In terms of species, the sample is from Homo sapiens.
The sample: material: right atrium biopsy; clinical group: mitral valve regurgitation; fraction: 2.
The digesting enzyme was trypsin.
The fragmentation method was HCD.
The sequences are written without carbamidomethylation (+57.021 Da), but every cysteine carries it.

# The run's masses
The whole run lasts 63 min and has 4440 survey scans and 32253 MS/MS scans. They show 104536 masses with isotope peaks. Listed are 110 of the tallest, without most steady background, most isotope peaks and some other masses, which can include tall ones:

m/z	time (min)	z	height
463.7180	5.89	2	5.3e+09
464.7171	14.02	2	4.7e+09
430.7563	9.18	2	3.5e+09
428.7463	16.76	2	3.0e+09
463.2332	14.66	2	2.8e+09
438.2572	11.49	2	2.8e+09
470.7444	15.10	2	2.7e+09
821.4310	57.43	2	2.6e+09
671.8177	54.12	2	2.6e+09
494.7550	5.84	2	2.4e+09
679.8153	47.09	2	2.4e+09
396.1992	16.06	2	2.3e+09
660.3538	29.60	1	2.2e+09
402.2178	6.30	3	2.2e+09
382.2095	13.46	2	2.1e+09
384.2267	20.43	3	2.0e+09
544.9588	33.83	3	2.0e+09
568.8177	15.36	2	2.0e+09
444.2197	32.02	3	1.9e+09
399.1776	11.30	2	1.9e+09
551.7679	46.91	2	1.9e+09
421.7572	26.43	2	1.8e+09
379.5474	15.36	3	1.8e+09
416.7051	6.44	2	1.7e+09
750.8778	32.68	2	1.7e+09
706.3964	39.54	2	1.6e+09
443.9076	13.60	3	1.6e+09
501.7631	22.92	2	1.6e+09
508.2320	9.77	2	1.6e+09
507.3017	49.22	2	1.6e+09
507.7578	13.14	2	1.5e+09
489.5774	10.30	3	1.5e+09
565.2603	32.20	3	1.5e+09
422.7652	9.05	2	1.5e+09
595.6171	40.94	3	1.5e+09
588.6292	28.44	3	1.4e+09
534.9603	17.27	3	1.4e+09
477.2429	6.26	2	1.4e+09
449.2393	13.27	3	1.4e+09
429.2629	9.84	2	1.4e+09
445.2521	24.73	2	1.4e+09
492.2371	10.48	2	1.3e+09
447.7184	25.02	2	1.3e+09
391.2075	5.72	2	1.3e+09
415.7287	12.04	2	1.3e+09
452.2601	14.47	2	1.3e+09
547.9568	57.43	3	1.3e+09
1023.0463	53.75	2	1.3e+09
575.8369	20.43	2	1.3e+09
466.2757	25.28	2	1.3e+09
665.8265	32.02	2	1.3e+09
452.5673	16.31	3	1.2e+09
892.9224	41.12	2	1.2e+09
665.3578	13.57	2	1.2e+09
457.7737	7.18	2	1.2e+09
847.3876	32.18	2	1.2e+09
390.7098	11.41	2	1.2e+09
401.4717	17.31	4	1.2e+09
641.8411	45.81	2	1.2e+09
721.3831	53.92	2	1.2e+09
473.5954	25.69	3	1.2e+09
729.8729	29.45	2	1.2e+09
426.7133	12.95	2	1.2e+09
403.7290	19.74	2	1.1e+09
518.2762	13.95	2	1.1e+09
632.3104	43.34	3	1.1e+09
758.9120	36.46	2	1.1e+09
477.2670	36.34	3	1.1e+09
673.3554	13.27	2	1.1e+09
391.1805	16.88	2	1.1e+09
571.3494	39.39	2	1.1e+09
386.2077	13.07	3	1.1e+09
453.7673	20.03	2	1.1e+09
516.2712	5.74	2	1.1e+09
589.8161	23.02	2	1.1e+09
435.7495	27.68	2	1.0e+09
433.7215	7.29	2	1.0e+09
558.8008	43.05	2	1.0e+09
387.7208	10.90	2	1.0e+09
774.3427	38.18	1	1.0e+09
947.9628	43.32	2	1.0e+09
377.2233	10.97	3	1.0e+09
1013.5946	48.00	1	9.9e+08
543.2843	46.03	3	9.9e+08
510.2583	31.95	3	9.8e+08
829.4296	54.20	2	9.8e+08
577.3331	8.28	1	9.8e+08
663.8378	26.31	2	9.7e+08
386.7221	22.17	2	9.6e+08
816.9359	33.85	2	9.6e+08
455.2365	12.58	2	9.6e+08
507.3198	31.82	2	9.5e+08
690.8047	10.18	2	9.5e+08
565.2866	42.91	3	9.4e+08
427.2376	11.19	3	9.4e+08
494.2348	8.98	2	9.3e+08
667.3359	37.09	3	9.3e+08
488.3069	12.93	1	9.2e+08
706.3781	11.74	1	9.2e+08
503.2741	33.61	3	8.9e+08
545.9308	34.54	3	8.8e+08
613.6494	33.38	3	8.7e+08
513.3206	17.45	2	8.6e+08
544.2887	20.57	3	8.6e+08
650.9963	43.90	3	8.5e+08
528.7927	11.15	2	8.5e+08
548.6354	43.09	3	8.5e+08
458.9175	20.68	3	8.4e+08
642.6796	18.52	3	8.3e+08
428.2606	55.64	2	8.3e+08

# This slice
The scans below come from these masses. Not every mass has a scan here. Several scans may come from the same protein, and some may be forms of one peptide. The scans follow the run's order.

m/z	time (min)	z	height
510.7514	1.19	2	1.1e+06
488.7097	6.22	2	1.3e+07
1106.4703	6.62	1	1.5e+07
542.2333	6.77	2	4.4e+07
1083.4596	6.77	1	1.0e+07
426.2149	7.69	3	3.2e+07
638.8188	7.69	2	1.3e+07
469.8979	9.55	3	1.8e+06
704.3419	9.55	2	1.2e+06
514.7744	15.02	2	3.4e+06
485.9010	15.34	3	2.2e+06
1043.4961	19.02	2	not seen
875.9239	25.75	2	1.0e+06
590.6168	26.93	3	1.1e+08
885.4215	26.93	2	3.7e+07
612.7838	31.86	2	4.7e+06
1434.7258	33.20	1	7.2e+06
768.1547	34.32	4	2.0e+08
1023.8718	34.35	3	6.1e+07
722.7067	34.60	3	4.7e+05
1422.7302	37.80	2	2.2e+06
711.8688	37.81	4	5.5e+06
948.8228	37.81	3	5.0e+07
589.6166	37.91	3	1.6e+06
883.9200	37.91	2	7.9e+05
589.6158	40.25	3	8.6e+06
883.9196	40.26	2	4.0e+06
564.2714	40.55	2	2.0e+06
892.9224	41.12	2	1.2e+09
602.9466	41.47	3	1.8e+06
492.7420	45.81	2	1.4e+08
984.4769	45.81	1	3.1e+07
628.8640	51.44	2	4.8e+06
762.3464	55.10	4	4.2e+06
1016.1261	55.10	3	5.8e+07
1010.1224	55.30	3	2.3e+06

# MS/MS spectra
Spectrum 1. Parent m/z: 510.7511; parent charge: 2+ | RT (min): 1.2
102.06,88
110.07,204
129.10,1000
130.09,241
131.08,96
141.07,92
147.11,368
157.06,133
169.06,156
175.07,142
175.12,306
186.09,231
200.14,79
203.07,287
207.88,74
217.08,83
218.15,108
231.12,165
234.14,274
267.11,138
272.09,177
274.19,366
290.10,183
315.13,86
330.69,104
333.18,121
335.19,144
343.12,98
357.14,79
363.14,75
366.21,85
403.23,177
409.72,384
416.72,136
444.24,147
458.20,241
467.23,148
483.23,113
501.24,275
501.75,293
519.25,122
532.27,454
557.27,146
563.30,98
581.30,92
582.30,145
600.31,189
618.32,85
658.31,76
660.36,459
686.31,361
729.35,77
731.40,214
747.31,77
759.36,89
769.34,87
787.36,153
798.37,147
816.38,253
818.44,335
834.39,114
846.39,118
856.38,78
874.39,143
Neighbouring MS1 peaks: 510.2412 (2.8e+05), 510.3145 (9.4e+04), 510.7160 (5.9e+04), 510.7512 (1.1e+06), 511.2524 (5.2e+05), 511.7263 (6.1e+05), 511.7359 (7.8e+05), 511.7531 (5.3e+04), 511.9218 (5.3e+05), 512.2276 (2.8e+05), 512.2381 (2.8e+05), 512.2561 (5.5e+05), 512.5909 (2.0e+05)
Suggested sequence: SDSAKEEVR
Probability correct: 99%
Peak identities: 102.06 = imm(E), 175.07 = a2, 175.12 = y1, 203.07 = b2, 272.09 = b3-H2O, 274.19 = y2, 290.10 = b3, 330.69 = y5++, 343.12 = b4-H2O, 366.21 = y6++, 403.23 = y3, 409.72 = y7++, 467.23 = y8++, 501.75 = p-H2O++, 532.27 = y4, 660.36 = y5, 731.40 = y6, 747.31 = b7, 818.44 = y7

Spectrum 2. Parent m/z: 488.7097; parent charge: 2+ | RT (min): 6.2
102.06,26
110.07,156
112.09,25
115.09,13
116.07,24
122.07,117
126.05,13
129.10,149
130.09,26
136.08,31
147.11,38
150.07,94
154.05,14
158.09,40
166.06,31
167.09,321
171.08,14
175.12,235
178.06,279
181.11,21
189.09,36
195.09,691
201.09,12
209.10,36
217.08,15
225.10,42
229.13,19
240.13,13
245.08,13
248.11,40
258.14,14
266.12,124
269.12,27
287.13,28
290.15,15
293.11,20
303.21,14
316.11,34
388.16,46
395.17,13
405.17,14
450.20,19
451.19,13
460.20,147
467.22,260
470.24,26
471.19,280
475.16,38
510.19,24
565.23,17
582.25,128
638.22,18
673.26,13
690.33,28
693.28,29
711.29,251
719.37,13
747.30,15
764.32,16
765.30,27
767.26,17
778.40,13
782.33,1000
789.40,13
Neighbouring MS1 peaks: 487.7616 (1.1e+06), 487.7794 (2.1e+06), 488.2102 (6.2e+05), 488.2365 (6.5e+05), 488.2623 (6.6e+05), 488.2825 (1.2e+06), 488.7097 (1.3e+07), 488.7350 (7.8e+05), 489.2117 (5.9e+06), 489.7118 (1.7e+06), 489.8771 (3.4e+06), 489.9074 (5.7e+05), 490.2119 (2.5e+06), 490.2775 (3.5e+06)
Suggested sequence: GHAEDYER
Probability correct: 99%
Peak identities: 102.06 = imm(E), 110.07 = imm(H), 112.09 = imm(R-NH3), 136.08 = imm(Y), 158.09 = y1-NH3, 167.09 = a2, 175.12 = y1, 181.11 = internal-HA-CO, 195.09 = b2, 201.09 = internal-AE, 209.10 = internal-HA, 217.08 = internal-ED-CO, 245.08 = internal-ED, 248.11 = b3-H2O, 266.12 = b3, 287.13 = y2-NH3, 293.11 = internal-YE, 316.11 = internal-AED, 395.17 = b4, 450.20 = y3-NH3, 451.19 = y7-H2O++, 460.20 = y7++, 467.22 = y3, 510.19 = b5, 565.23 = y4-NH3, 582.25 = y4, 673.26 = b6, 693.28 = y5-H2O, 711.29 = y5, 764.32 = y6-H2O, 765.30 = y6-NH3, 782.33 = y6

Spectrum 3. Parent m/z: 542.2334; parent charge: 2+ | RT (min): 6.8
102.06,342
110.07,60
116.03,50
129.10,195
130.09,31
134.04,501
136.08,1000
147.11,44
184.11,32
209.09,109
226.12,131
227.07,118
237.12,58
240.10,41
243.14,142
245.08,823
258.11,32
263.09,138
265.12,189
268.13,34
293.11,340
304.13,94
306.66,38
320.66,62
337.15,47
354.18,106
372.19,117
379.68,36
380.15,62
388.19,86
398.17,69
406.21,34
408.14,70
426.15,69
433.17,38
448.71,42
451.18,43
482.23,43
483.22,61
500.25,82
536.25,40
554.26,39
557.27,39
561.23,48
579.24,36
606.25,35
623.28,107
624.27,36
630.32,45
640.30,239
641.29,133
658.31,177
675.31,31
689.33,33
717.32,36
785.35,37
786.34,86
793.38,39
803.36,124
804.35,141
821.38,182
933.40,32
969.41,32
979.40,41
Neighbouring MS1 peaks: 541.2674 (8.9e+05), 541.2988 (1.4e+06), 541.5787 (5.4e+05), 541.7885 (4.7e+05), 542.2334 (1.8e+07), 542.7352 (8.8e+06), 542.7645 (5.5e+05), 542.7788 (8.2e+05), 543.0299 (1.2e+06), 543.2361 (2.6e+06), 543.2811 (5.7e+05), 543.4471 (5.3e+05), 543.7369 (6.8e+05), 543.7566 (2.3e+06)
Suggested sequence: NKEQGTYED
Probability correct: 99%
Peak identities: 102.06 = imm(E), 116.03 = y1-H2O, 134.04 = y1, 136.08 = imm(Y), 226.12 = b2-NH3, 237.12 = internal-TY-CO, 240.10 = internal-EQ-H2O, 243.14 = b2, 245.08 = y2-H2O, 258.11 = internal-EQ, 263.09 = y2, 265.12 = internal-TY, 293.11 = internal-YE, 320.66 = b6-H2O++, 354.18 = b3-H2O, 372.19 = b3, 408.14 = y3-H2O, 426.15 = y3, 451.18 = internal-GTYE, 482.23 = b4-H2O, 483.22 = b4-NH3, 500.25 = b4, 557.27 = b5, 630.32 = a6, 640.30 = b6-H2O, 641.29 = b6-NH3, 658.31 = b6, 793.38 = a7, 803.36 = b7-H2O, 804.35 = b7-NH3, 821.38 = b7, 933.40 = b8-NH3, 969.41 = y8

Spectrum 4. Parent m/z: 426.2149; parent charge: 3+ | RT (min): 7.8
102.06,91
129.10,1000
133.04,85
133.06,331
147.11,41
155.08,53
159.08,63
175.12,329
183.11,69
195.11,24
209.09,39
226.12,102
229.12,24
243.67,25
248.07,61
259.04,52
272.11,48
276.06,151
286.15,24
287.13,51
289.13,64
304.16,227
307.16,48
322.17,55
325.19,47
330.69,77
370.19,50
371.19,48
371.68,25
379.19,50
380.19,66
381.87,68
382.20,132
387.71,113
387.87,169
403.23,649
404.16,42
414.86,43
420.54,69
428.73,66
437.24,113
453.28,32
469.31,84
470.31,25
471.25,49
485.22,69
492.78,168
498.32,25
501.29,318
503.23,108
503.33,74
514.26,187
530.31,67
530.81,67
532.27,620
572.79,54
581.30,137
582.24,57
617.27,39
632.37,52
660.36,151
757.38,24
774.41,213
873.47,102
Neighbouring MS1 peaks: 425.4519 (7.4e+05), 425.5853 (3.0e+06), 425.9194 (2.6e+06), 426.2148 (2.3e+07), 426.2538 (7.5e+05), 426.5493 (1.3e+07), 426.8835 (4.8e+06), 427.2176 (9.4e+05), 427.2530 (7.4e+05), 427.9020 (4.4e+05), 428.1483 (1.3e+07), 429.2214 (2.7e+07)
Suggested sequence: DCKVNKEVER
Probability correct: 99%
Peak identities: 102.06 = imm(E), 133.04 = imm(C(cam)), 175.12 = y1, 229.12 = internal-EV, 248.07 = a2, 276.06 = b2, 286.15 = y2-H2O, 287.13 = y2-NH3, 289.13 = internal-CK, 304.16 = y2, 322.17 = y5-NH3++, 330.69 = y5++, 379.19 = y6-NH3++, 387.71 = y6++, 387.87 = y9+++, 403.23 = y3, 404.16 = b3, 420.54 = p-NH3+++, 428.73 = y7-NH3++, 437.24 = y7++, 470.31 = internal-KVNK, 471.25 = internal-VNKE, 485.22 = b4-H2O, 492.78 = y8-NH3++, 501.29 = y8++, 503.23 = b4, 514.26 = y4-H2O, 532.27 = y4, 572.79 = y9-NH3++, 581.30 = y9++, 617.27 = b5, 660.36 = y5, 757.38 = y6-NH3, 774.41 = y6, 873.47 = y7

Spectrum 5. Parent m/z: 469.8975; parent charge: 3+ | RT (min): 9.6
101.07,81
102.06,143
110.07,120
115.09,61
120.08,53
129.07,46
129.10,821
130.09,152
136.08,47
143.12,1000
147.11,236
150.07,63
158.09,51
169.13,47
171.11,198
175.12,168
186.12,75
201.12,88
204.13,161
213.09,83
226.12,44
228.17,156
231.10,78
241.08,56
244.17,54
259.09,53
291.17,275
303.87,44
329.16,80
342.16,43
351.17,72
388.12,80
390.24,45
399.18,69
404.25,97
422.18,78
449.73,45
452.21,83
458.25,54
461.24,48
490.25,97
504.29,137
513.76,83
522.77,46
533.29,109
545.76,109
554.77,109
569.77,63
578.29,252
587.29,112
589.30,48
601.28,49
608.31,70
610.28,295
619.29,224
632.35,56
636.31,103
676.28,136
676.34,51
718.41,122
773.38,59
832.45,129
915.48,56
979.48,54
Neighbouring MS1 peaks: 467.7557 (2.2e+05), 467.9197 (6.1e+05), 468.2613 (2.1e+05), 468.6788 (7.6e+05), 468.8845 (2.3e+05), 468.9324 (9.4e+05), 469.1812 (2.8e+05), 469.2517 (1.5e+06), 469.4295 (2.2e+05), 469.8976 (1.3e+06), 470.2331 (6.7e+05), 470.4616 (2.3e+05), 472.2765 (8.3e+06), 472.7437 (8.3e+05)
Suggested sequence: AVEEM[Oxidation]NGKEISGK
Probability correct: 99%
Peak identities: 102.06 = imm(E), 129.10 = y1-H2O, 130.09 = y1-NH3, 143.12 = a2, 147.11 = y1, 171.11 = b2, 186.12 = y2-H2O, 201.12 = internal-IS, 204.13 = y2, 231.10 = internal-EE-CO, 241.08 = internal-EE-H2O, 259.09 = internal-EE, 291.17 = y3, 404.25 = y4, 458.25 = y9-CH4SO++, 490.25 = y9++, 522.77 = y10-CH4SO++, 533.29 = y5, 545.76 = y10-H2O++, 554.77 = y10++, 587.29 = y11-CH4SO++, 610.28 = y11-H2O++, 619.29 = y11++, 718.41 = y7, 832.45 = y8, 915.48 = y9-CH4SO, 979.48 = y9

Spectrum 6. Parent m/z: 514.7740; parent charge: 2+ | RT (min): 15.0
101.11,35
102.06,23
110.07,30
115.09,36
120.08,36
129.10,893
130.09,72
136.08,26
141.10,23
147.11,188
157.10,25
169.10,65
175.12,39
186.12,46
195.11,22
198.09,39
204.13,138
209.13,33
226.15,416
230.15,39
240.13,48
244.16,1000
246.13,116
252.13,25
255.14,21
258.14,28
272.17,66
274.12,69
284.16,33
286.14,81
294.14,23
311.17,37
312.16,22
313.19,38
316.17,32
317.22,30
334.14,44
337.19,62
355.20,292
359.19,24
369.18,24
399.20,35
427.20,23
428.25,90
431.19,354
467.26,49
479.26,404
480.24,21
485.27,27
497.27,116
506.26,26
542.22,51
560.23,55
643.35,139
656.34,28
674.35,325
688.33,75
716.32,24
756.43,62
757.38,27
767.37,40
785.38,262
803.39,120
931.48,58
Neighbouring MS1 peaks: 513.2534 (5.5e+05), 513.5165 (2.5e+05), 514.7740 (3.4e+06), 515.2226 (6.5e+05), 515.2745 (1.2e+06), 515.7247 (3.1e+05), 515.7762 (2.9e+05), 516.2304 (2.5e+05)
Suggested sequence: PKEPAFDPK
Probability correct: 99%
Peak identities: 101.11 = imm(K), 102.06 = imm(E), 120.08 = imm(F), 129.10 = y1-H2O, 130.09 = y1-NH3, 141.10 = internal-PA-CO, 147.11 = y1, 169.10 = internal-PA, 209.13 = b2-NH3, 226.15 = b2, 230.15 = internal-KE-CO, 240.13 = internal-KE-H2O, 244.16 = y2, 258.14 = internal-KE, 316.17 = internal-PAF, 334.14 = internal-AFD, 337.19 = b3-H2O, 355.20 = b3, 359.19 = y3, 431.19 = internal-PAFD, 506.26 = y4, 656.34 = y6-H2O, 674.35 = y6, 757.38 = a7, 767.37 = b7-H2O, 785.38 = b7, 803.39 = y7, 931.48 = y8

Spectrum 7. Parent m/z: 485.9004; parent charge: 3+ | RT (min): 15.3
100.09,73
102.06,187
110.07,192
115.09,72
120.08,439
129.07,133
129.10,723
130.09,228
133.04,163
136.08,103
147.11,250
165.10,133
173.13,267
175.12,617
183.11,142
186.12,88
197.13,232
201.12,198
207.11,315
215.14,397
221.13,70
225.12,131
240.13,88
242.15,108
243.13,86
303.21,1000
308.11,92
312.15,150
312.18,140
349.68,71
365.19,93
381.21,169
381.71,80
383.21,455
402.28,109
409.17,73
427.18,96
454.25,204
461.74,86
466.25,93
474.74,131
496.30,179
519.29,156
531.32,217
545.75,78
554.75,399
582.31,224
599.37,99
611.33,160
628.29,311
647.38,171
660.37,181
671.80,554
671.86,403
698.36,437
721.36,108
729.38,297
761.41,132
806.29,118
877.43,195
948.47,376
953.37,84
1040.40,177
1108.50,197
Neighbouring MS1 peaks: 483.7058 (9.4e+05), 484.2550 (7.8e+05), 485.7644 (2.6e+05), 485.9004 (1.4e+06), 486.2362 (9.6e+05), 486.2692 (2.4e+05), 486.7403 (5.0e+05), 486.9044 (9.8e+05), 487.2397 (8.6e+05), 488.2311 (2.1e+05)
Suggested sequence: ISFCADDKTDKR
Probability correct: 99%
Peak identities: 120.08 = imm(F), 133.04 = imm(C(cam)), 173.13 = a2, 175.12 = y1, 183.11 = b2-H2O, 201.12 = b2, 303.21 = y2, 381.71 = y6++, 474.74 = y8++, 519.29 = y4, 545.75 = y9-H2O++, 554.75 = y9++, 628.29 = y10++, 647.38 = y5, 671.80 = y11++, 877.43 = y7, 948.47 = y8, 1108.50 = y9

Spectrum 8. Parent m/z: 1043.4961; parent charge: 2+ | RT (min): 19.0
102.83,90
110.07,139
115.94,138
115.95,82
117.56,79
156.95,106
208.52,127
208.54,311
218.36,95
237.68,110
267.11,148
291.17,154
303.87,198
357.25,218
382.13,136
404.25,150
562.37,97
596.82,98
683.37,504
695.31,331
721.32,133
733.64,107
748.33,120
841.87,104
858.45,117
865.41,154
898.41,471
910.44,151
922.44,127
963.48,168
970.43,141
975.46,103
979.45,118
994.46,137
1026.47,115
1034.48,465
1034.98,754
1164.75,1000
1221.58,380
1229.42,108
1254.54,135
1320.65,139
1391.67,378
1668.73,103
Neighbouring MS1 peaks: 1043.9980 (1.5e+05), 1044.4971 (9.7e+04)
Suggested sequence: HEDANKAVEEMNGKEISGK
Probability correct: 99%
Peak identities: 110.07 = imm(H), 267.11 = b2, 291.17 = y3, 382.13 = b3, 404.25 = y4, 695.31 = b6, 748.33 = b7-H2O, 841.87 = b15++, 865.41 = b8, 898.41 = b16++, 910.44 = y17++, 963.48 = y9, 970.43 = b18++, 994.46 = b9, 1034.48 = p-H2O++, 1034.98 = p-NH3++, 1221.58 = y11, 1254.54 = b11, 1320.65 = y12, 1391.67 = y13

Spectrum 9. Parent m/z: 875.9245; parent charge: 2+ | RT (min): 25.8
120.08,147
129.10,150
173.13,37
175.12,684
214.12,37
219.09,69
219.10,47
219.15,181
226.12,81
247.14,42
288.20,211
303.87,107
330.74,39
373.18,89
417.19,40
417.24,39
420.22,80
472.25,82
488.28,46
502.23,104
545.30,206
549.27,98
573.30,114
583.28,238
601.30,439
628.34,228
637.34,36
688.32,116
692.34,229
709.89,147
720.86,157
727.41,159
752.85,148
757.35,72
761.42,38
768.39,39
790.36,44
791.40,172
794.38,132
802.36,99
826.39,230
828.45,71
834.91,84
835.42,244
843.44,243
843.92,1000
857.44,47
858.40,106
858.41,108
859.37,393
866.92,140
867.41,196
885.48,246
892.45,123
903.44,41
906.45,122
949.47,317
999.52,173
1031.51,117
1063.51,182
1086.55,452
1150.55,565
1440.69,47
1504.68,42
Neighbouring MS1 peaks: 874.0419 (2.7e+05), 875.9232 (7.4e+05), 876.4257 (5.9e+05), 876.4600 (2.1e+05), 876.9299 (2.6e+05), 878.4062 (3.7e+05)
Suggested sequence: VFD[Dehydrated]KESNGTVM[Oxidation]GAELR
Probability correct: 80%
Alternative assignments: VFDKE[Dehydrated]SNGTVM[Oxidation]GAELR [10%]
Peak identities (best match): 120.08 = imm(F), 175.12 = y1, 219.15 = a2, 226.12 = internal-D[Dehydrated]K, 247.14 = b2, 288.20 = y2, 373.18 = internal-FD[Dehydrated]K, 417.24 = y3, 472.25 = b4, 488.28 = y4, 502.23 = internal-FD[Dehydrated]KE, 545.30 = y5, 573.30 = a5, 583.28 = b5-H2O, 601.30 = b5, 628.34 = y6-CH4SO, 688.32 = b6, 692.34 = y6, 720.86 = y14-CH4SO++, 727.41 = y7-CH4SO, 752.85 = y14++, 791.40 = y7, 794.38 = y15-CH4SO++, 802.36 = b7, 826.39 = y15++, 843.92 = p-CH4SO++, 866.92 = p-H2O++, 867.41 = p-NH3++, 885.48 = y9-CH4SO, 892.45 = y8, 949.47 = y9, 999.52 = y10-CH4SO, 1063.51 = y10, 1086.55 = y11-CH4SO, 1150.55 = y11, 1504.68 = y14

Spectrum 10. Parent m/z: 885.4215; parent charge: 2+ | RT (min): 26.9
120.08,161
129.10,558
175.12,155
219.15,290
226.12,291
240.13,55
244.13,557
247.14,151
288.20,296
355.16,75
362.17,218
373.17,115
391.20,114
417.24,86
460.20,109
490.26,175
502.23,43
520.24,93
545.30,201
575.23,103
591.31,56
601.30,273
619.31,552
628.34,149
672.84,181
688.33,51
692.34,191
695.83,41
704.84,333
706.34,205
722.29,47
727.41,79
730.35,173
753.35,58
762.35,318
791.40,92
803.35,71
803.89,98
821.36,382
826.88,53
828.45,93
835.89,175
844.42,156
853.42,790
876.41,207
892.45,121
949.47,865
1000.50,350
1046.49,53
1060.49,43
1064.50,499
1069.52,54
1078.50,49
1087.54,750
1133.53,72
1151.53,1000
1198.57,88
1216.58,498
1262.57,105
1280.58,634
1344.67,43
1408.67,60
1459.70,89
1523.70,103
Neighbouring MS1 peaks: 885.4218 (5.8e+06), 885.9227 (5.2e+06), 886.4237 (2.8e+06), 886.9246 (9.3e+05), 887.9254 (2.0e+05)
Suggested sequence: VFDKESN[Deamidated]GTVM[Oxidation]GAELR
Probability correct: 99%
Peak identities: 120.08 = imm(F), 175.12 = y1, 219.15 = a2, 244.13 = internal-DK, 247.14 = b2, 288.20 = y2, 355.16 = internal-DKE-H2O, 362.17 = b3, 373.17 = internal-DKE, 391.20 = internal-FDK, 417.24 = y3, 460.20 = internal-DKES, 490.26 = b4, 520.24 = internal-FDKE, 545.30 = y5, 591.31 = a5, 601.30 = b5-H2O, 619.31 = b5, 628.34 = y6-CH4SO, 672.84 = y13-CH4SO++, 688.33 = b6-H2O, 692.34 = y6, 695.83 = y13-H2O++, 704.84 = y13++, 706.34 = b6, 727.41 = y7-CH4SO, 730.35 = y14-CH4SO++, 753.35 = y14-H2O++, 762.35 = y14++, 791.40 = y7, 803.35 = b7-H2O, 803.89 = y15-CH4SO++, 821.36 = b7, 826.88 = y15-H2O++, 828.45 = y8-CH4SO, 835.89 = y15++, 853.42 = p-CH4SO++, 876.41 = p-H2O++, 892.45 = y8, 949.47 = y9, 1000.50 = y10-CH4SO, 1046.49 = y10-H2O, 1060.49 = b10-H2O, 1064.50 = y10, 1078.50 = b10, 1087.54 = y11-CH4SO, 1133.53 = y11-H2O, 1151.53 = y11, 1216.58 = y12-CH4SO, 1262.57 = y12-H2O, 1280.58 = y12, 1344.67 = y13-CH4SO, 1408.67 = y13, 1459.70 = y14-CH4SO, 1523.70 = y14

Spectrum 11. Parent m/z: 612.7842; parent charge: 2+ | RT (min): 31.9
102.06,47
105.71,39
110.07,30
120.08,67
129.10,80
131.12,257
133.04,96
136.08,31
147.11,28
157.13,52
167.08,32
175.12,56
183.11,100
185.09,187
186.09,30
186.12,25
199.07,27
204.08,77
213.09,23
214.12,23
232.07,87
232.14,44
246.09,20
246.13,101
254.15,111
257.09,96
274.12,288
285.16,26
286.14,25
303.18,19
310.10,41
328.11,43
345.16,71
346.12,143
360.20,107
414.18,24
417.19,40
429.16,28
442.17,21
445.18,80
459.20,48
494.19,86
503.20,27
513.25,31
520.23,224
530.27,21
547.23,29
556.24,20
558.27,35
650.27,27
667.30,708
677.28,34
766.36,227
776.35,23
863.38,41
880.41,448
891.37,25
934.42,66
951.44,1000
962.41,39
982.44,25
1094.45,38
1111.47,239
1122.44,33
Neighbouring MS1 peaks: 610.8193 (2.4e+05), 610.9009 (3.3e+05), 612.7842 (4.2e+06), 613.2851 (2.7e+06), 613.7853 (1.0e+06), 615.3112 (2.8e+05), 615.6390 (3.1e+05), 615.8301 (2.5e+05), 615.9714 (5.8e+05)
Suggested sequence: ICANVFCGAGR
Probability correct: 99%
Peak identities: 120.08 = imm(F), 133.04 = imm(C(cam)), 175.12 = y1, 186.09 = internal-AN, 186.12 = internal-NV-CO, 204.08 = internal-CA-CO, 214.12 = internal-NV, 232.07 = internal-CA, 232.14 = y2, 246.13 = a2, 274.12 = b2, 285.16 = internal-ANV, 303.18 = y3, 345.16 = b3, 346.12 = internal-CAN, 360.20 = y4, 442.17 = b4-NH3, 445.18 = internal-CANV, 459.20 = b4, 503.20 = y5-NH3, 520.23 = y5, 530.27 = a5, 556.24 = y10++, 558.27 = b5, 650.27 = y6-NH3, 667.30 = y6, 766.36 = y7, 863.38 = y8-NH3, 880.41 = y8, 934.42 = y9-NH3, 951.44 = y9, 1094.45 = y10-NH3, 1111.47 = y10

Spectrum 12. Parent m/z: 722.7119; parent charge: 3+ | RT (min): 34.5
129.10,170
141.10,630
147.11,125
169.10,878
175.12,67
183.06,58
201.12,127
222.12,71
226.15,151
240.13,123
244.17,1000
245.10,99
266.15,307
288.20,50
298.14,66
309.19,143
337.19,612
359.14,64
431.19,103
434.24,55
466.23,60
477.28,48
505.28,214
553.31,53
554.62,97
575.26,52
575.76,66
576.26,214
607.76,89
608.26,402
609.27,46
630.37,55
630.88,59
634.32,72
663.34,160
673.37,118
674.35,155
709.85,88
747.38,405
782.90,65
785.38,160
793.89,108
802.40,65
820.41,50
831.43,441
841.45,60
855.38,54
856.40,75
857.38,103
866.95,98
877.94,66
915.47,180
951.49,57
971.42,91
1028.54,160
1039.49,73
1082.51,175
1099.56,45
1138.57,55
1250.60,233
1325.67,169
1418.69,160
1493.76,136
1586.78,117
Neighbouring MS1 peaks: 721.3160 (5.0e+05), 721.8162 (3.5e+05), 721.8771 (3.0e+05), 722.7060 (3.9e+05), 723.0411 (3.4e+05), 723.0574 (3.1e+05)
Compared with scan 6, this peptide measures about 1137.58 Da heavier. The peaks in common include scan 6's y1, y2 and y6.
Suggested sequence: PAPAPAPAPAPEAPKEPAFDPK
Probability correct: 99%
Peak identities: 129.10 = y1-H2O, 141.10 = a2, 147.11 = y1, 169.10 = b2, 226.15 = y2-H2O, 240.13 = internal-APA, 244.17 = y2, 266.15 = b3, 298.14 = internal-APE, 309.19 = a4, 337.19 = b4, 431.19 = internal-PAFD, 434.24 = b5, 466.23 = internal-PAPEA, 477.28 = a6, 505.28 = b6, 663.34 = y12++, 673.37 = b8, 674.35 = y6, 747.38 = y14++, 782.90 = y15++, 785.38 = y7-H2O, 831.43 = y16++, 841.45 = b10, 866.95 = y17++, 915.47 = y18++, 1028.54 = y9, 1325.67 = y12, 1493.76 = y14

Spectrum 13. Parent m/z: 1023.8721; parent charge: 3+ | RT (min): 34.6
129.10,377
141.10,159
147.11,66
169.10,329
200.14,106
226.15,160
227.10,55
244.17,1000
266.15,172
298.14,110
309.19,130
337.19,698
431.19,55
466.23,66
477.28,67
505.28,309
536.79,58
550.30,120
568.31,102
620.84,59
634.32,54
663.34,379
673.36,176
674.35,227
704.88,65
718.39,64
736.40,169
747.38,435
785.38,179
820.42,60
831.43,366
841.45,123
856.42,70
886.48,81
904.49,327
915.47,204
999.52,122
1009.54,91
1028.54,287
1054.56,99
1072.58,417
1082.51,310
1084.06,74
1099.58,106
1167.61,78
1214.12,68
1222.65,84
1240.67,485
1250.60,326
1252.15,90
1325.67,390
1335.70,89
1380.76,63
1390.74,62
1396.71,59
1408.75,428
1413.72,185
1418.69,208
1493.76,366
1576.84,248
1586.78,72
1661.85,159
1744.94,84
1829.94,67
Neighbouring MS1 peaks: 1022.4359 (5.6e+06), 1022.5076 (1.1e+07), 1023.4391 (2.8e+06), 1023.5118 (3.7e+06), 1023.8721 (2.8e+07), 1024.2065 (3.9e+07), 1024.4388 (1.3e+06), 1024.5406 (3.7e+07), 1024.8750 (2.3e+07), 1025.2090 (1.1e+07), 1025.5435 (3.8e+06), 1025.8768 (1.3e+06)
Compared with scan 12, this peptide measures about 903.48 Da heavier. Recurring here: scan 12's y6, y9, y12, y12++, y14, y14++, y16++ and y18++. Shifted by that mass: scan 12's b2 to 1072.58 (b12 here), b4 to 1240.67 (b14 here), b6 to 1408.75 (b16 here), b8 to 1576.84 (b18 here), b10 to 1744.94 (b20 here).
Suggested sequence: EAAKPAPAPAPAPAPAPAPAPEAPKEPAFDPK
Probability correct: 90%
Peak identities: 129.10 = y1-H2O, 141.10 = internal-PA-CO, 147.11 = y1, 169.10 = internal-PA, 200.14 = internal-AK, 226.15 = y2-H2O, 227.10 = internal-PE, 244.17 = y2, 266.15 = internal-PAP, 298.14 = internal-APE, 337.19 = internal-PAPA, 431.19 = internal-PAFD, 466.23 = internal-PAPEA, 505.28 = internal-PAPAPA, 536.79 = b12++, 550.30 = y10++, 568.31 = b6, 620.84 = b14++, 663.34 = y12++, 674.35 = y6, 704.88 = b16++, 718.39 = b8-H2O, 736.40 = b8, 747.38 = y14++, 785.38 = y7-H2O, 831.43 = y16++, 886.48 = b10-H2O, 904.49 = b10, 915.47 = y18++, 999.52 = y20++, 1028.54 = y9, 1054.56 = b12-H2O, 1072.58 = b12, 1099.58 = y10, 1167.61 = y24++, 1222.65 = b14-H2O, 1240.67 = b14, 1325.67 = y12, 1335.70 = y28++, 1380.76 = a16, 1390.74 = b16-H2O, 1396.71 = y13, 1408.75 = b16, 1413.72 = b30++, 1493.76 = y14, 1576.84 = b18, 1661.85 = y16, 1744.94 = b20, 1829.94 = y18

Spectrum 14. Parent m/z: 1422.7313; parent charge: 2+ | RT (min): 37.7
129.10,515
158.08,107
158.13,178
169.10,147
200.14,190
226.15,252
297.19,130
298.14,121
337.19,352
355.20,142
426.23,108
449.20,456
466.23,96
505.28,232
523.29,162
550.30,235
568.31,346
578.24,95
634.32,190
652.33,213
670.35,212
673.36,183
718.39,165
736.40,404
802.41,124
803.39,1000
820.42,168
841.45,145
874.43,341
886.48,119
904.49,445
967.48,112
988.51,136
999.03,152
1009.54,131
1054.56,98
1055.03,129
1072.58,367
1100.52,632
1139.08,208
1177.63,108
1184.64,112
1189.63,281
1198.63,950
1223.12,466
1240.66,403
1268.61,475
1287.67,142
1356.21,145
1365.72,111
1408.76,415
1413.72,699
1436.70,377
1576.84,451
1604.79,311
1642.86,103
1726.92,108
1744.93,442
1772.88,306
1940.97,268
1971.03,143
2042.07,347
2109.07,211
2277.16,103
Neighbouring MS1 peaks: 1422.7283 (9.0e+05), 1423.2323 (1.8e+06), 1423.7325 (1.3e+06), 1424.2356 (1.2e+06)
Against scan 13, the neutral mass is about 225.15 Da lighter. Shared peaks include scan 13's b6, b8, b10, b12, b14, b16, b18 and b20. Shifted by that mass: that scan's y6 to 449.20 (y4 here), y9 to 803.39 (y7 here), y10 to 874.43 (y8 here), y12 to 1100.52 (y10 here), y14 to 1268.61 (y12 here).
Suggested sequence: EAAKPAPAPAPAPAPAPAPAPEAPKEPAFD
Probability correct: 90%
Peak identities: 169.10 = internal-PA, 200.14 = internal-AK, 226.15 = internal-KP, 297.19 = internal-AKP, 298.14 = internal-APE, 337.19 = internal-PAPA, 355.20 = internal-PKE, 426.23 = internal-EAPK, 449.20 = y4, 466.23 = internal-PAPEA, 505.28 = internal-PAPAPA, 523.29 = internal-PEAPK, 550.30 = b6-H2O, 568.31 = b6, 578.24 = y5, 652.33 = internal-PEAPKE, 670.35 = internal-PKEPAF, 718.39 = b8-H2O, 736.40 = b8, 803.39 = y7, 874.43 = y8, 886.48 = b10-H2O, 904.49 = b10, 1054.56 = b12-H2O, 1055.03 = y22++, 1072.58 = b12, 1100.52 = y10, 1139.08 = y24++, 1189.63 = b26-H2O++, 1198.63 = b26++, 1223.12 = y26++, 1240.66 = b14, 1268.61 = y12, 1356.21 = b29++, 1408.76 = b16, 1413.72 = p-H2O++, 1436.70 = y14, 1576.84 = b18, 1604.79 = y16, 1726.92 = b20-H2O, 1744.93 = b20, 1772.88 = y18, 1940.97 = y20, 1971.03 = b22, 2042.07 = b23, 2109.07 = y22, 2277.16 = y24

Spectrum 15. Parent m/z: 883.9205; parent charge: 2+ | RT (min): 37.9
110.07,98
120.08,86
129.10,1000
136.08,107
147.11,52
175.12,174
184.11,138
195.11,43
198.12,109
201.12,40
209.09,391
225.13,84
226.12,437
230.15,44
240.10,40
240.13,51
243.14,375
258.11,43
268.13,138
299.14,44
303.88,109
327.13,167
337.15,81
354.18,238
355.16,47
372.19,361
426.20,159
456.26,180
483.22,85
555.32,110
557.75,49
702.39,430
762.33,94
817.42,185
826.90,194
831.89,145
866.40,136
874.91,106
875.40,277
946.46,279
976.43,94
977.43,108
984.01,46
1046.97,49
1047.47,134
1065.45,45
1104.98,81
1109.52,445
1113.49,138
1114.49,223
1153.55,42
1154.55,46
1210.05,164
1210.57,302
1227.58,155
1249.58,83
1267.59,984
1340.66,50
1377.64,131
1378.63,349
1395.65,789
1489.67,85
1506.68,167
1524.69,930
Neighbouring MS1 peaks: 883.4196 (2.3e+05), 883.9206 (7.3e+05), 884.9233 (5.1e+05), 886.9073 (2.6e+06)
Relative to scan 3, this peptide measures about 683.37 Da heavier. The peaks in common include scan 3's b2 and b3. Moved by the same mass: scan 3's y1 to 817.42 (y7 here), y2 to 946.46 (y8 here), y3 to 1109.52 (y9 here).
Suggested sequence: NKEQGTYEDFVE[Dehydrated]GLR
Probability correct: 85%
Peak identities: 120.08 = imm(F), 136.08 = imm(Y), 175.12 = y1, 225.13 = b2-H2O, 226.12 = b2-NH3, 240.10 = internal-EQ-H2O, 243.14 = b2, 258.11 = internal-EQ, 268.13 = internal-VE[Dehydrated]G, 354.18 = b3-H2O, 355.16 = b3-NH3, 372.19 = b3, 456.26 = y4, 483.22 = b4-NH3, 555.32 = y5, 702.39 = y6, 817.42 = y7, 826.90 = y14++, 874.91 = p-H2O++, 875.40 = p-NH3++, 946.46 = y8, 1065.45 = b9, 1109.52 = y9, 1210.57 = y10, 1249.58 = y11-H2O, 1267.59 = y11, 1377.64 = y12-H2O, 1378.63 = y12-NH3, 1395.65 = y12, 1506.68 = y13-H2O, 1524.69 = y13

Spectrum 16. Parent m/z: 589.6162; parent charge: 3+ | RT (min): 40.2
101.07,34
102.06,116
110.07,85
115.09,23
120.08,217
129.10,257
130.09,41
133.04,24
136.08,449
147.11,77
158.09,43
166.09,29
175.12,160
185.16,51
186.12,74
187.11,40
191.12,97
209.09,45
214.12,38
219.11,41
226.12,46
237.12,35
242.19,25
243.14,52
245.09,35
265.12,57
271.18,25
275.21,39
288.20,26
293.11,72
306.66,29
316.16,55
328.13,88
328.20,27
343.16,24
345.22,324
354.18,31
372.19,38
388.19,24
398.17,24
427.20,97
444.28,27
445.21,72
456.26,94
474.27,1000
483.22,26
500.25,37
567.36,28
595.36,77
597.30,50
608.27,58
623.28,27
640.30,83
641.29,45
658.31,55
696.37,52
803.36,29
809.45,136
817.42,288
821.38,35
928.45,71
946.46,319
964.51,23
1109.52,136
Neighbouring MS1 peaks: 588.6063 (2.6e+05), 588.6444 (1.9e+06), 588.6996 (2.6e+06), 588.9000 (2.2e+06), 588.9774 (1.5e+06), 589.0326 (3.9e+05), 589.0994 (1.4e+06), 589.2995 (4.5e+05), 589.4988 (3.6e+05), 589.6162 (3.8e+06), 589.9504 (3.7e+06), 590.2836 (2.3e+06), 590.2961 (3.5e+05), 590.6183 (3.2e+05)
The same neutral mass as scan 15, in a different charge state, but 2 min later. A modification may sit on another residue here, which would move the fragments between the two sites. The peaks in common include scan 15's b2, b3, y1, y7, y8 and y9.
Suggested sequence: NKEQGTYED[Dehydrated]FVEGLR
Probability correct: 85%
Peak identities: 101.07 = imm(Q), 102.06 = imm(E), 120.08 = imm(F), 136.08 = imm(Y), 158.09 = y1-NH3, 175.12 = y1, 226.12 = b2-NH3, 237.12 = internal-TY-CO, 243.14 = b2, 245.09 = internal-D[Dehydrated]F, 265.12 = internal-TY, 271.18 = y2-NH3, 288.20 = y2, 293.11 = internal-YE, 328.20 = y3-NH3, 345.22 = y3, 354.18 = b3-H2O, 372.19 = b3, 456.26 = y4-H2O, 474.27 = y4, 483.22 = b4-NH3, 500.25 = b4, 640.30 = b6-H2O, 641.29 = b6-NH3, 658.31 = b6, 803.36 = b7-H2O, 817.42 = y7, 821.38 = b7, 928.45 = y8-H2O, 946.46 = y8, 1109.52 = y9

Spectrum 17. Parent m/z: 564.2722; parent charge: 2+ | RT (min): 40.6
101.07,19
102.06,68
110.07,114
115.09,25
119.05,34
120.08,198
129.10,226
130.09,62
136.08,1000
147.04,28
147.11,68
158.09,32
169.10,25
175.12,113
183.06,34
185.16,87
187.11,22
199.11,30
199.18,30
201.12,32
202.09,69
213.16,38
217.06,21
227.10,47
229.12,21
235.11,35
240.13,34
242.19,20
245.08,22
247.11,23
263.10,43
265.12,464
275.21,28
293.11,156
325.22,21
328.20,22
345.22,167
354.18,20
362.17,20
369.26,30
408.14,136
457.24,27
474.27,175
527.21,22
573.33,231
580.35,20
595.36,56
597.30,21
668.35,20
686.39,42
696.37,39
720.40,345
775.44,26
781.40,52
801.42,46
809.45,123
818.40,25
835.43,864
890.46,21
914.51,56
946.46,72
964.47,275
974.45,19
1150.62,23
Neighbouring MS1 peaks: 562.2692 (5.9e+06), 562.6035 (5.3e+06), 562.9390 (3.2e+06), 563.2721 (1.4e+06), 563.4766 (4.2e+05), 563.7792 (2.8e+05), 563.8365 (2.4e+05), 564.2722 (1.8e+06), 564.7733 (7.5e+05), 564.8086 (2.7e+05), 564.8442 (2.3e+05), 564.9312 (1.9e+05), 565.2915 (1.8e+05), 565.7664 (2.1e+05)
Against scan 16, this peptide measures about 639.30 Da lighter. The peaks in common include that scan's y1, y3 and y4.
Suggested sequence: YEDFVEGLR
Probability correct: 99%
Peak identities: 102.06 = imm(E), 120.08 = imm(F), 136.08 = imm(Y), 158.09 = y1-NH3, 175.12 = y1, 201.12 = internal-VE-CO, 229.12 = internal-VE, 235.11 = internal-DF-CO, 245.08 = internal-ED, 263.10 = internal-DF, 265.12 = a2, 293.11 = b2, 328.20 = y3-NH3, 345.22 = y3, 362.17 = internal-DFV, 408.14 = b3, 457.24 = y4-NH3, 474.27 = y4, 573.33 = y5, 720.40 = y6, 818.40 = y7-NH3, 835.43 = y7, 946.46 = y8-H2O, 964.47 = y8

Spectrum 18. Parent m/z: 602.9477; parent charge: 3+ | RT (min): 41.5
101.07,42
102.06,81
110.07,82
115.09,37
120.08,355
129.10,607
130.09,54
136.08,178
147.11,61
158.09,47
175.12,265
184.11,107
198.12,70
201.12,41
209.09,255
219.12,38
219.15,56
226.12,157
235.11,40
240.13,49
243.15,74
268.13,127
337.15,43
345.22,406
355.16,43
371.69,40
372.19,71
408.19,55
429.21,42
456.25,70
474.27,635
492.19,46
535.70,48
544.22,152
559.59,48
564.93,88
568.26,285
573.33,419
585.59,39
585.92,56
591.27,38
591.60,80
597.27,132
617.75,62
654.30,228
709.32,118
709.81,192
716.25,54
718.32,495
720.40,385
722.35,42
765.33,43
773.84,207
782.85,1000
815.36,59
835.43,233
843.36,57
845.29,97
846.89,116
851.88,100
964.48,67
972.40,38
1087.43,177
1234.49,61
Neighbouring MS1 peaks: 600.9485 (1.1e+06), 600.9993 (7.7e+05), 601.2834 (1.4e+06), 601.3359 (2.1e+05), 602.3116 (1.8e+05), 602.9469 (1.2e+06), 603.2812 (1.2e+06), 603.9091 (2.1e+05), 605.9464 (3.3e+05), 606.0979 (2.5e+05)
Suggested sequence: not identified

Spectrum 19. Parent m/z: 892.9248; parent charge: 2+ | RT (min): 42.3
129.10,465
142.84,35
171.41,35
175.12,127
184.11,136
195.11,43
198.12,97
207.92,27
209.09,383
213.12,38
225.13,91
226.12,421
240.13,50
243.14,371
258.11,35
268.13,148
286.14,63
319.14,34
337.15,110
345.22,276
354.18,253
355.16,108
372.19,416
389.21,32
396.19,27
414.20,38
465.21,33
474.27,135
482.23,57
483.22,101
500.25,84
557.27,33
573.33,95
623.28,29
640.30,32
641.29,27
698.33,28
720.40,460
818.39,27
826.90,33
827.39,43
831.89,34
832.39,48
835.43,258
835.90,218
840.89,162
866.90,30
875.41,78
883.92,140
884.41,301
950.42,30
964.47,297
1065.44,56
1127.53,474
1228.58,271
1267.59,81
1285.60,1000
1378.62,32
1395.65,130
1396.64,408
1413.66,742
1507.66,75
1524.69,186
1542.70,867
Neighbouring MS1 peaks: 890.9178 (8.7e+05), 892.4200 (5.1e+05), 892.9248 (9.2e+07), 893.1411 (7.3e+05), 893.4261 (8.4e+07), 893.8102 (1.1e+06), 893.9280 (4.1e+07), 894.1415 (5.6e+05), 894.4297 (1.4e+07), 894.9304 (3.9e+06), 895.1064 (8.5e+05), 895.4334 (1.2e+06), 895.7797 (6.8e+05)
Relative to scan 16, the neutral mass is about 18.01 Da heavier. The peaks in common include scan 16's b2, b3, b4, y1, y3 and y4. Moved by the same mass: that scan's y7 to 835.43, y8 to 964.47, y9 to 1127.53.
Suggested sequence: NKEQGTYEDFVEGLR
Probability correct: 99%
Peak identities: 175.12 = y1, 225.13 = b2-H2O, 226.12 = b2-NH3, 243.14 = b2, 258.11 = internal-EQ, 268.13 = internal-VEG-H2O, 286.14 = internal-VEG, 345.22 = y3, 354.18 = b3-H2O, 355.16 = b3-NH3, 372.19 = b3, 474.27 = y4, 482.23 = b4-H2O, 483.22 = b4-NH3, 500.25 = b4, 557.27 = b5, 573.33 = y5, 640.30 = b6-H2O, 641.29 = b6-NH3, 698.33 = y12-H2O++, 720.40 = y6, 826.90 = y14-H2O++, 827.39 = y14-NH3++, 835.43 = y7, 835.90 = y14++, 883.92 = p-H2O++, 884.41 = p-NH3++, 950.42 = b8, 964.47 = y8, 1065.44 = b9, 1127.53 = y9, 1228.58 = y10, 1267.59 = y11-H2O, 1285.60 = y11, 1395.65 = y12-H2O, 1396.64 = y12-NH3, 1413.66 = y12, 1524.69 = y13-H2O, 1542.70 = y13

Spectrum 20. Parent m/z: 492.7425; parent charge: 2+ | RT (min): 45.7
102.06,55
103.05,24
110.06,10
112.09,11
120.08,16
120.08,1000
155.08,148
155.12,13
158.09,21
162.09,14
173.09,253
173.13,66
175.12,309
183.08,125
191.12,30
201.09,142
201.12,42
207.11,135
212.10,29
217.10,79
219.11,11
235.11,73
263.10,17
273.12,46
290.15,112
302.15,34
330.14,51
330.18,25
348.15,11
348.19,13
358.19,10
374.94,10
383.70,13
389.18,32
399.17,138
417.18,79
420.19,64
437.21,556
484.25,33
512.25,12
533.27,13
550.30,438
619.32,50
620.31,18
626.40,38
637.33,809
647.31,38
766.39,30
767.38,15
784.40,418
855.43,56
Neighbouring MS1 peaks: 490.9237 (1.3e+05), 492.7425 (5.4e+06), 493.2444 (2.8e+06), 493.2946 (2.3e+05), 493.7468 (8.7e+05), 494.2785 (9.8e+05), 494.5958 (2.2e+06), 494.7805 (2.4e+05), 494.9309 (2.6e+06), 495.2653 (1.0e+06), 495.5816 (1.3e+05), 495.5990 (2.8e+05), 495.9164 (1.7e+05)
Suggested sequence: EAFSLFDR
Probability correct: 99%
Peak identities: 102.06 = a1, 112.09 = imm(R-NH3), 120.08 = imm(F), 158.09 = y1-NH3, 173.09 = a2, 173.13 = internal-SL-CO, 175.12 = y1, 183.08 = b2-H2O, 191.12 = internal-AF-CO, 201.09 = b2, 201.12 = internal-SL, 207.11 = internal-FS-CO, 217.10 = internal-FS-H2O, 219.11 = internal-AF, 235.11 = internal-FS, 263.10 = internal-FD, 273.12 = y2-NH3, 290.15 = y2, 330.14 = b3-H2O, 330.18 = internal-FSL-H2O, 348.15 = b3, 348.19 = internal-FSL, 383.70 = y6-H2O++, 417.18 = b4-H2O, 420.19 = y3-NH3, 437.21 = y3, 533.27 = y4-NH3, 550.30 = y4, 619.32 = y5-H2O, 620.31 = y5-NH3, 637.33 = y5, 766.39 = y6-H2O, 767.38 = y6-NH3, 784.40 = y6, 855.43 = y7

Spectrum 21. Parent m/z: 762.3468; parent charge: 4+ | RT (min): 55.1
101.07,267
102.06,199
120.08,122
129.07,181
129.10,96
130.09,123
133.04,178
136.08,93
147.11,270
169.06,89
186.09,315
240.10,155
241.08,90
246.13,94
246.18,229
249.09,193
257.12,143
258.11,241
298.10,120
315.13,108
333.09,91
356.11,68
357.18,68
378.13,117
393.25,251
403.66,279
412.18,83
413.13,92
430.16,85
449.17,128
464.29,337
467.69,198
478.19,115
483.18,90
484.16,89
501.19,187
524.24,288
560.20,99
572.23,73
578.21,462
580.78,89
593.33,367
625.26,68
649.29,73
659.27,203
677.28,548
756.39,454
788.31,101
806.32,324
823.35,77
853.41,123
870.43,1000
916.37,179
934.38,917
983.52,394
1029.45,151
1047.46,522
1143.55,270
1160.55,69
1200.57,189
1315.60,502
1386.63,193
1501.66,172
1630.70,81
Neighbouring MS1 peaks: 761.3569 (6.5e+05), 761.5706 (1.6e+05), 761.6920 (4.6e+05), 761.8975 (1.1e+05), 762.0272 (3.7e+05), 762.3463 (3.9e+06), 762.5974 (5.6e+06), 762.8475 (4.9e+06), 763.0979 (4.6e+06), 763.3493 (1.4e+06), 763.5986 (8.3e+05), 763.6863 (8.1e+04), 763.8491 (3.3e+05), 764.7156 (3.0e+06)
Suggested sequence: M[Oxidation]TEAEVEQLLAGQEDAN[Deamidated]GCINYEAFVK
Probability correct: 99%
Peak identities: 101.07 = imm(Q), 102.06 = imm(E), 120.08 = imm(F), 129.07 = internal-AG, 129.10 = y1-H2O, 130.09 = y1-NH3, 133.04 = imm(C(cam)), 136.08 = imm(Y), 147.11 = y1, 186.09 = internal-GQ, 240.10 = internal-EQ-H2O, 246.18 = y2, 249.09 = b2, 257.12 = internal-AGQ, 258.11 = internal-EQ, 315.13 = internal-GQE, 333.09 = internal-N[Deamidated]GC, 357.18 = internal-VEQ, 378.13 = b3, 393.25 = y3, 430.16 = internal-GQED, 449.17 = b4, 464.29 = y4, 478.19 = internal-NYEA, 560.20 = b5-H2O, 578.21 = b5, 593.33 = y5, 649.29 = a6, 659.27 = b6-H2O, 677.28 = b6, 756.39 = y6, 788.31 = b7-H2O, 806.32 = b7, 853.41 = y7-NH3, 870.43 = y7, 916.37 = b8-H2O, 934.38 = b8, 983.52 = y8, 1029.45 = b9-H2O, 1047.46 = b9, 1143.55 = y9, 1160.55 = b10, 1200.57 = y10, 1315.60 = y11, 1386.63 = y12, 1501.66 = y13, 1630.70 = y14

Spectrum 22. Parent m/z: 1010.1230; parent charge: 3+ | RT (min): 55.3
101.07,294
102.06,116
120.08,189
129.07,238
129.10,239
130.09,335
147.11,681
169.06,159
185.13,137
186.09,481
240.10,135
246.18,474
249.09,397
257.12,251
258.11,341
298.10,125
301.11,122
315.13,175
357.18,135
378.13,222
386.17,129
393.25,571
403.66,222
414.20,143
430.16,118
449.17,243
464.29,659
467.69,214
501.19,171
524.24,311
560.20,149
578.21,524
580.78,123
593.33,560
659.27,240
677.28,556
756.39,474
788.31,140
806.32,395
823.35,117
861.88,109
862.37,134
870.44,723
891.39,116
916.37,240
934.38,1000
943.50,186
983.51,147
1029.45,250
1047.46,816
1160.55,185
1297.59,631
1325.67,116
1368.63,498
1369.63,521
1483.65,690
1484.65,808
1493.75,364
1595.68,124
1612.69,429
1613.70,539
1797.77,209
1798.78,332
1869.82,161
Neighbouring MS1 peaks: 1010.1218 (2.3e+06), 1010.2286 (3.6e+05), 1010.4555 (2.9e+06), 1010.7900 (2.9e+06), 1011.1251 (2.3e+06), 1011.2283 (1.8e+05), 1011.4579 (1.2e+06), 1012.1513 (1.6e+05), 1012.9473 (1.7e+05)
Relative to scan 21, this peptide measures about 18.01 Da lighter. Recurring here: scan 21's y1, y2, y3, y4, y5, y6, y7 and y8. Moved by the same mass: that scan's y11 to 1297.59, y12 to 1368.63, y13 to 1483.65, y14 to 1612.69.
Suggested sequence: M[Oxidation]TEAEVEQLLAGQEDAN[Ammonia-loss]GCINYEAFVK
Probability correct: 75%
Peak identities: 101.07 = imm(Q), 102.06 = imm(E), 120.08 = imm(F), 129.07 = internal-AG, 129.10 = y1-H2O, 130.09 = y1-NH3, 147.11 = y1, 169.06 = internal-AN[Ammonia-loss], 185.13 = internal-LA, 186.09 = internal-GQ, 240.10 = internal-EQ-H2O, 246.18 = y2, 249.09 = b2, 257.12 = internal-AGQ, 258.11 = internal-EQ, 315.13 = internal-GQE, 357.18 = internal-VEQ, 378.13 = b3, 386.17 = internal-AGQE, 393.25 = y3, 430.16 = internal-GQED, 449.17 = b4, 464.29 = y4, 560.20 = b5-H2O, 578.21 = b5, 593.33 = y5, 659.27 = b6-H2O, 677.28 = b6, 756.39 = y6, 788.31 = b7-H2O, 806.32 = b7, 861.88 = y15-H2O++, 862.37 = y15-NH3++, 870.44 = y7, 916.37 = b8-H2O, 934.38 = b8, 983.51 = y8, 1029.45 = b9-H2O, 1047.46 = b9, 1160.55 = b10, 1297.59 = y11, 1368.63 = y12, 1369.63 = y12 isotope, 1483.65 = y13, 1484.65 = y13 isotope, 1612.69 = y14, 1613.70 = y14 isotope, 1797.77 = y16, 1798.78 = y16 isotope

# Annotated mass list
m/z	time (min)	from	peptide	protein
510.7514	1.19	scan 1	SDSAKEEVR	TOR1AIP1
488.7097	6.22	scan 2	GHAEDYER	CHDH
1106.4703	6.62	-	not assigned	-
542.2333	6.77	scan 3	NKEQGTYED	MYL4
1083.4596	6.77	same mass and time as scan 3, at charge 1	NKEQGTYED	MYL4
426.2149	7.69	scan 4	DCKVNKEVER	GATD3
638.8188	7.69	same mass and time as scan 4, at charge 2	DCKVNKEVER	GATD3
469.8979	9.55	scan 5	AVEEM[Oxidation]NGKEISGK	PABPC4
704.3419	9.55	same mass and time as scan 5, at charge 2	AVEEM[Oxidation]NGKEISGK	PABPC4
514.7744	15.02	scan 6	PKEPAFDPK	MYL4
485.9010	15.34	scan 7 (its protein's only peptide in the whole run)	ISFCADDKTDKR	GULP1 (rests on one peptide)
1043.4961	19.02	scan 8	HEDANKAVEEMNGKEISGK	PABPC4
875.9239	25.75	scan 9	VFD[Dehydrated]KESNGTVM[Oxidation]GAELR (site uncertain)	MYL4
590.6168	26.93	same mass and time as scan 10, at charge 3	VFDKESN[Deamidated]GTVM[Oxidation]GAELR	MYL4
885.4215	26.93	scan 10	VFDKESN[Deamidated]GTVM[Oxidation]GAELR	MYL4
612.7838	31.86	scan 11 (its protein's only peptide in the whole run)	ICANVFCGAGR	FSTL1 (rests on one peptide)
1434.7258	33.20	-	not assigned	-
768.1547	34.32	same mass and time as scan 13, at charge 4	EAAKPAPAPAPAPAPAPAPAPEAPKEPAFDPK	MYL4
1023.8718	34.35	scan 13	EAAKPAPAPAPAPAPAPAPAPEAPKEPAFDPK	MYL4
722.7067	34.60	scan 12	PAPAPAPAPAPEAPKEPAFDPK	MYL4
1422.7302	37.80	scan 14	EAAKPAPAPAPAPAPAPAPAPEAPKEPAFD	MYL4
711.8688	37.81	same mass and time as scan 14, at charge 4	EAAKPAPAPAPAPAPAPAPAPEAPKEPAFD	MYL4
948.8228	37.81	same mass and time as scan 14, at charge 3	EAAKPAPAPAPAPAPAPAPAPEAPKEPAFD	MYL4
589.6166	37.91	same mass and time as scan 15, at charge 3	NKEQGTYEDFVE[Dehydrated]GLR	MYL4
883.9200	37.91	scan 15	NKEQGTYEDFVE[Dehydrated]GLR	MYL4
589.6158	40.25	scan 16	NKEQGTYED[Dehydrated]FVEGLR	MYL4
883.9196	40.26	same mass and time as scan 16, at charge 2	NKEQGTYED[Dehydrated]FVEGLR	MYL4
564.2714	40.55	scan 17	YEDFVEGLR	MYL4 (or a close relative)
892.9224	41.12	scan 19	NKEQGTYEDFVEGLR	MYL4
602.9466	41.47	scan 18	not assigned	-
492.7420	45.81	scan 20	EAFSLFDR	MYL4
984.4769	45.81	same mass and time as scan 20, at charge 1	EAFSLFDR	MYL4
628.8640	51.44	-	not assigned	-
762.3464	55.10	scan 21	M[Oxidation]TEAEVEQLLAGQEDAN[Deamidated]GCINYEAFVK	MYL4
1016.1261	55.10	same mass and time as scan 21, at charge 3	M[Oxidation]TEAEVEQLLAGQEDAN[Deamidated]GCINYEAFVK	MYL4
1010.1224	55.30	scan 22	M[Oxidation]TEAEVEQLLAGQEDAN[Ammonia-loss]GCINYEAFVK (uncertain)	MYL4, if the peptide is right

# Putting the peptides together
- Scans 3, 6, 9, 10, 12, 13, 14, 15, 16, 17, 19, 20 and 21: 10 peptides of Myosin light chain 4 (MYL4, P12829). These scans cover residues 11-42, 58-65, 126-156 and 166-192 of its 197 residues. 1 of the peptides could also come from a close relative. Scan 22 may belong here too.
- Scans 5 and 8: 2 peptides of Polyadenylate-binding protein 4 (PABPC4, Q13310). These scans cover residues 241-259 of its 644 residues.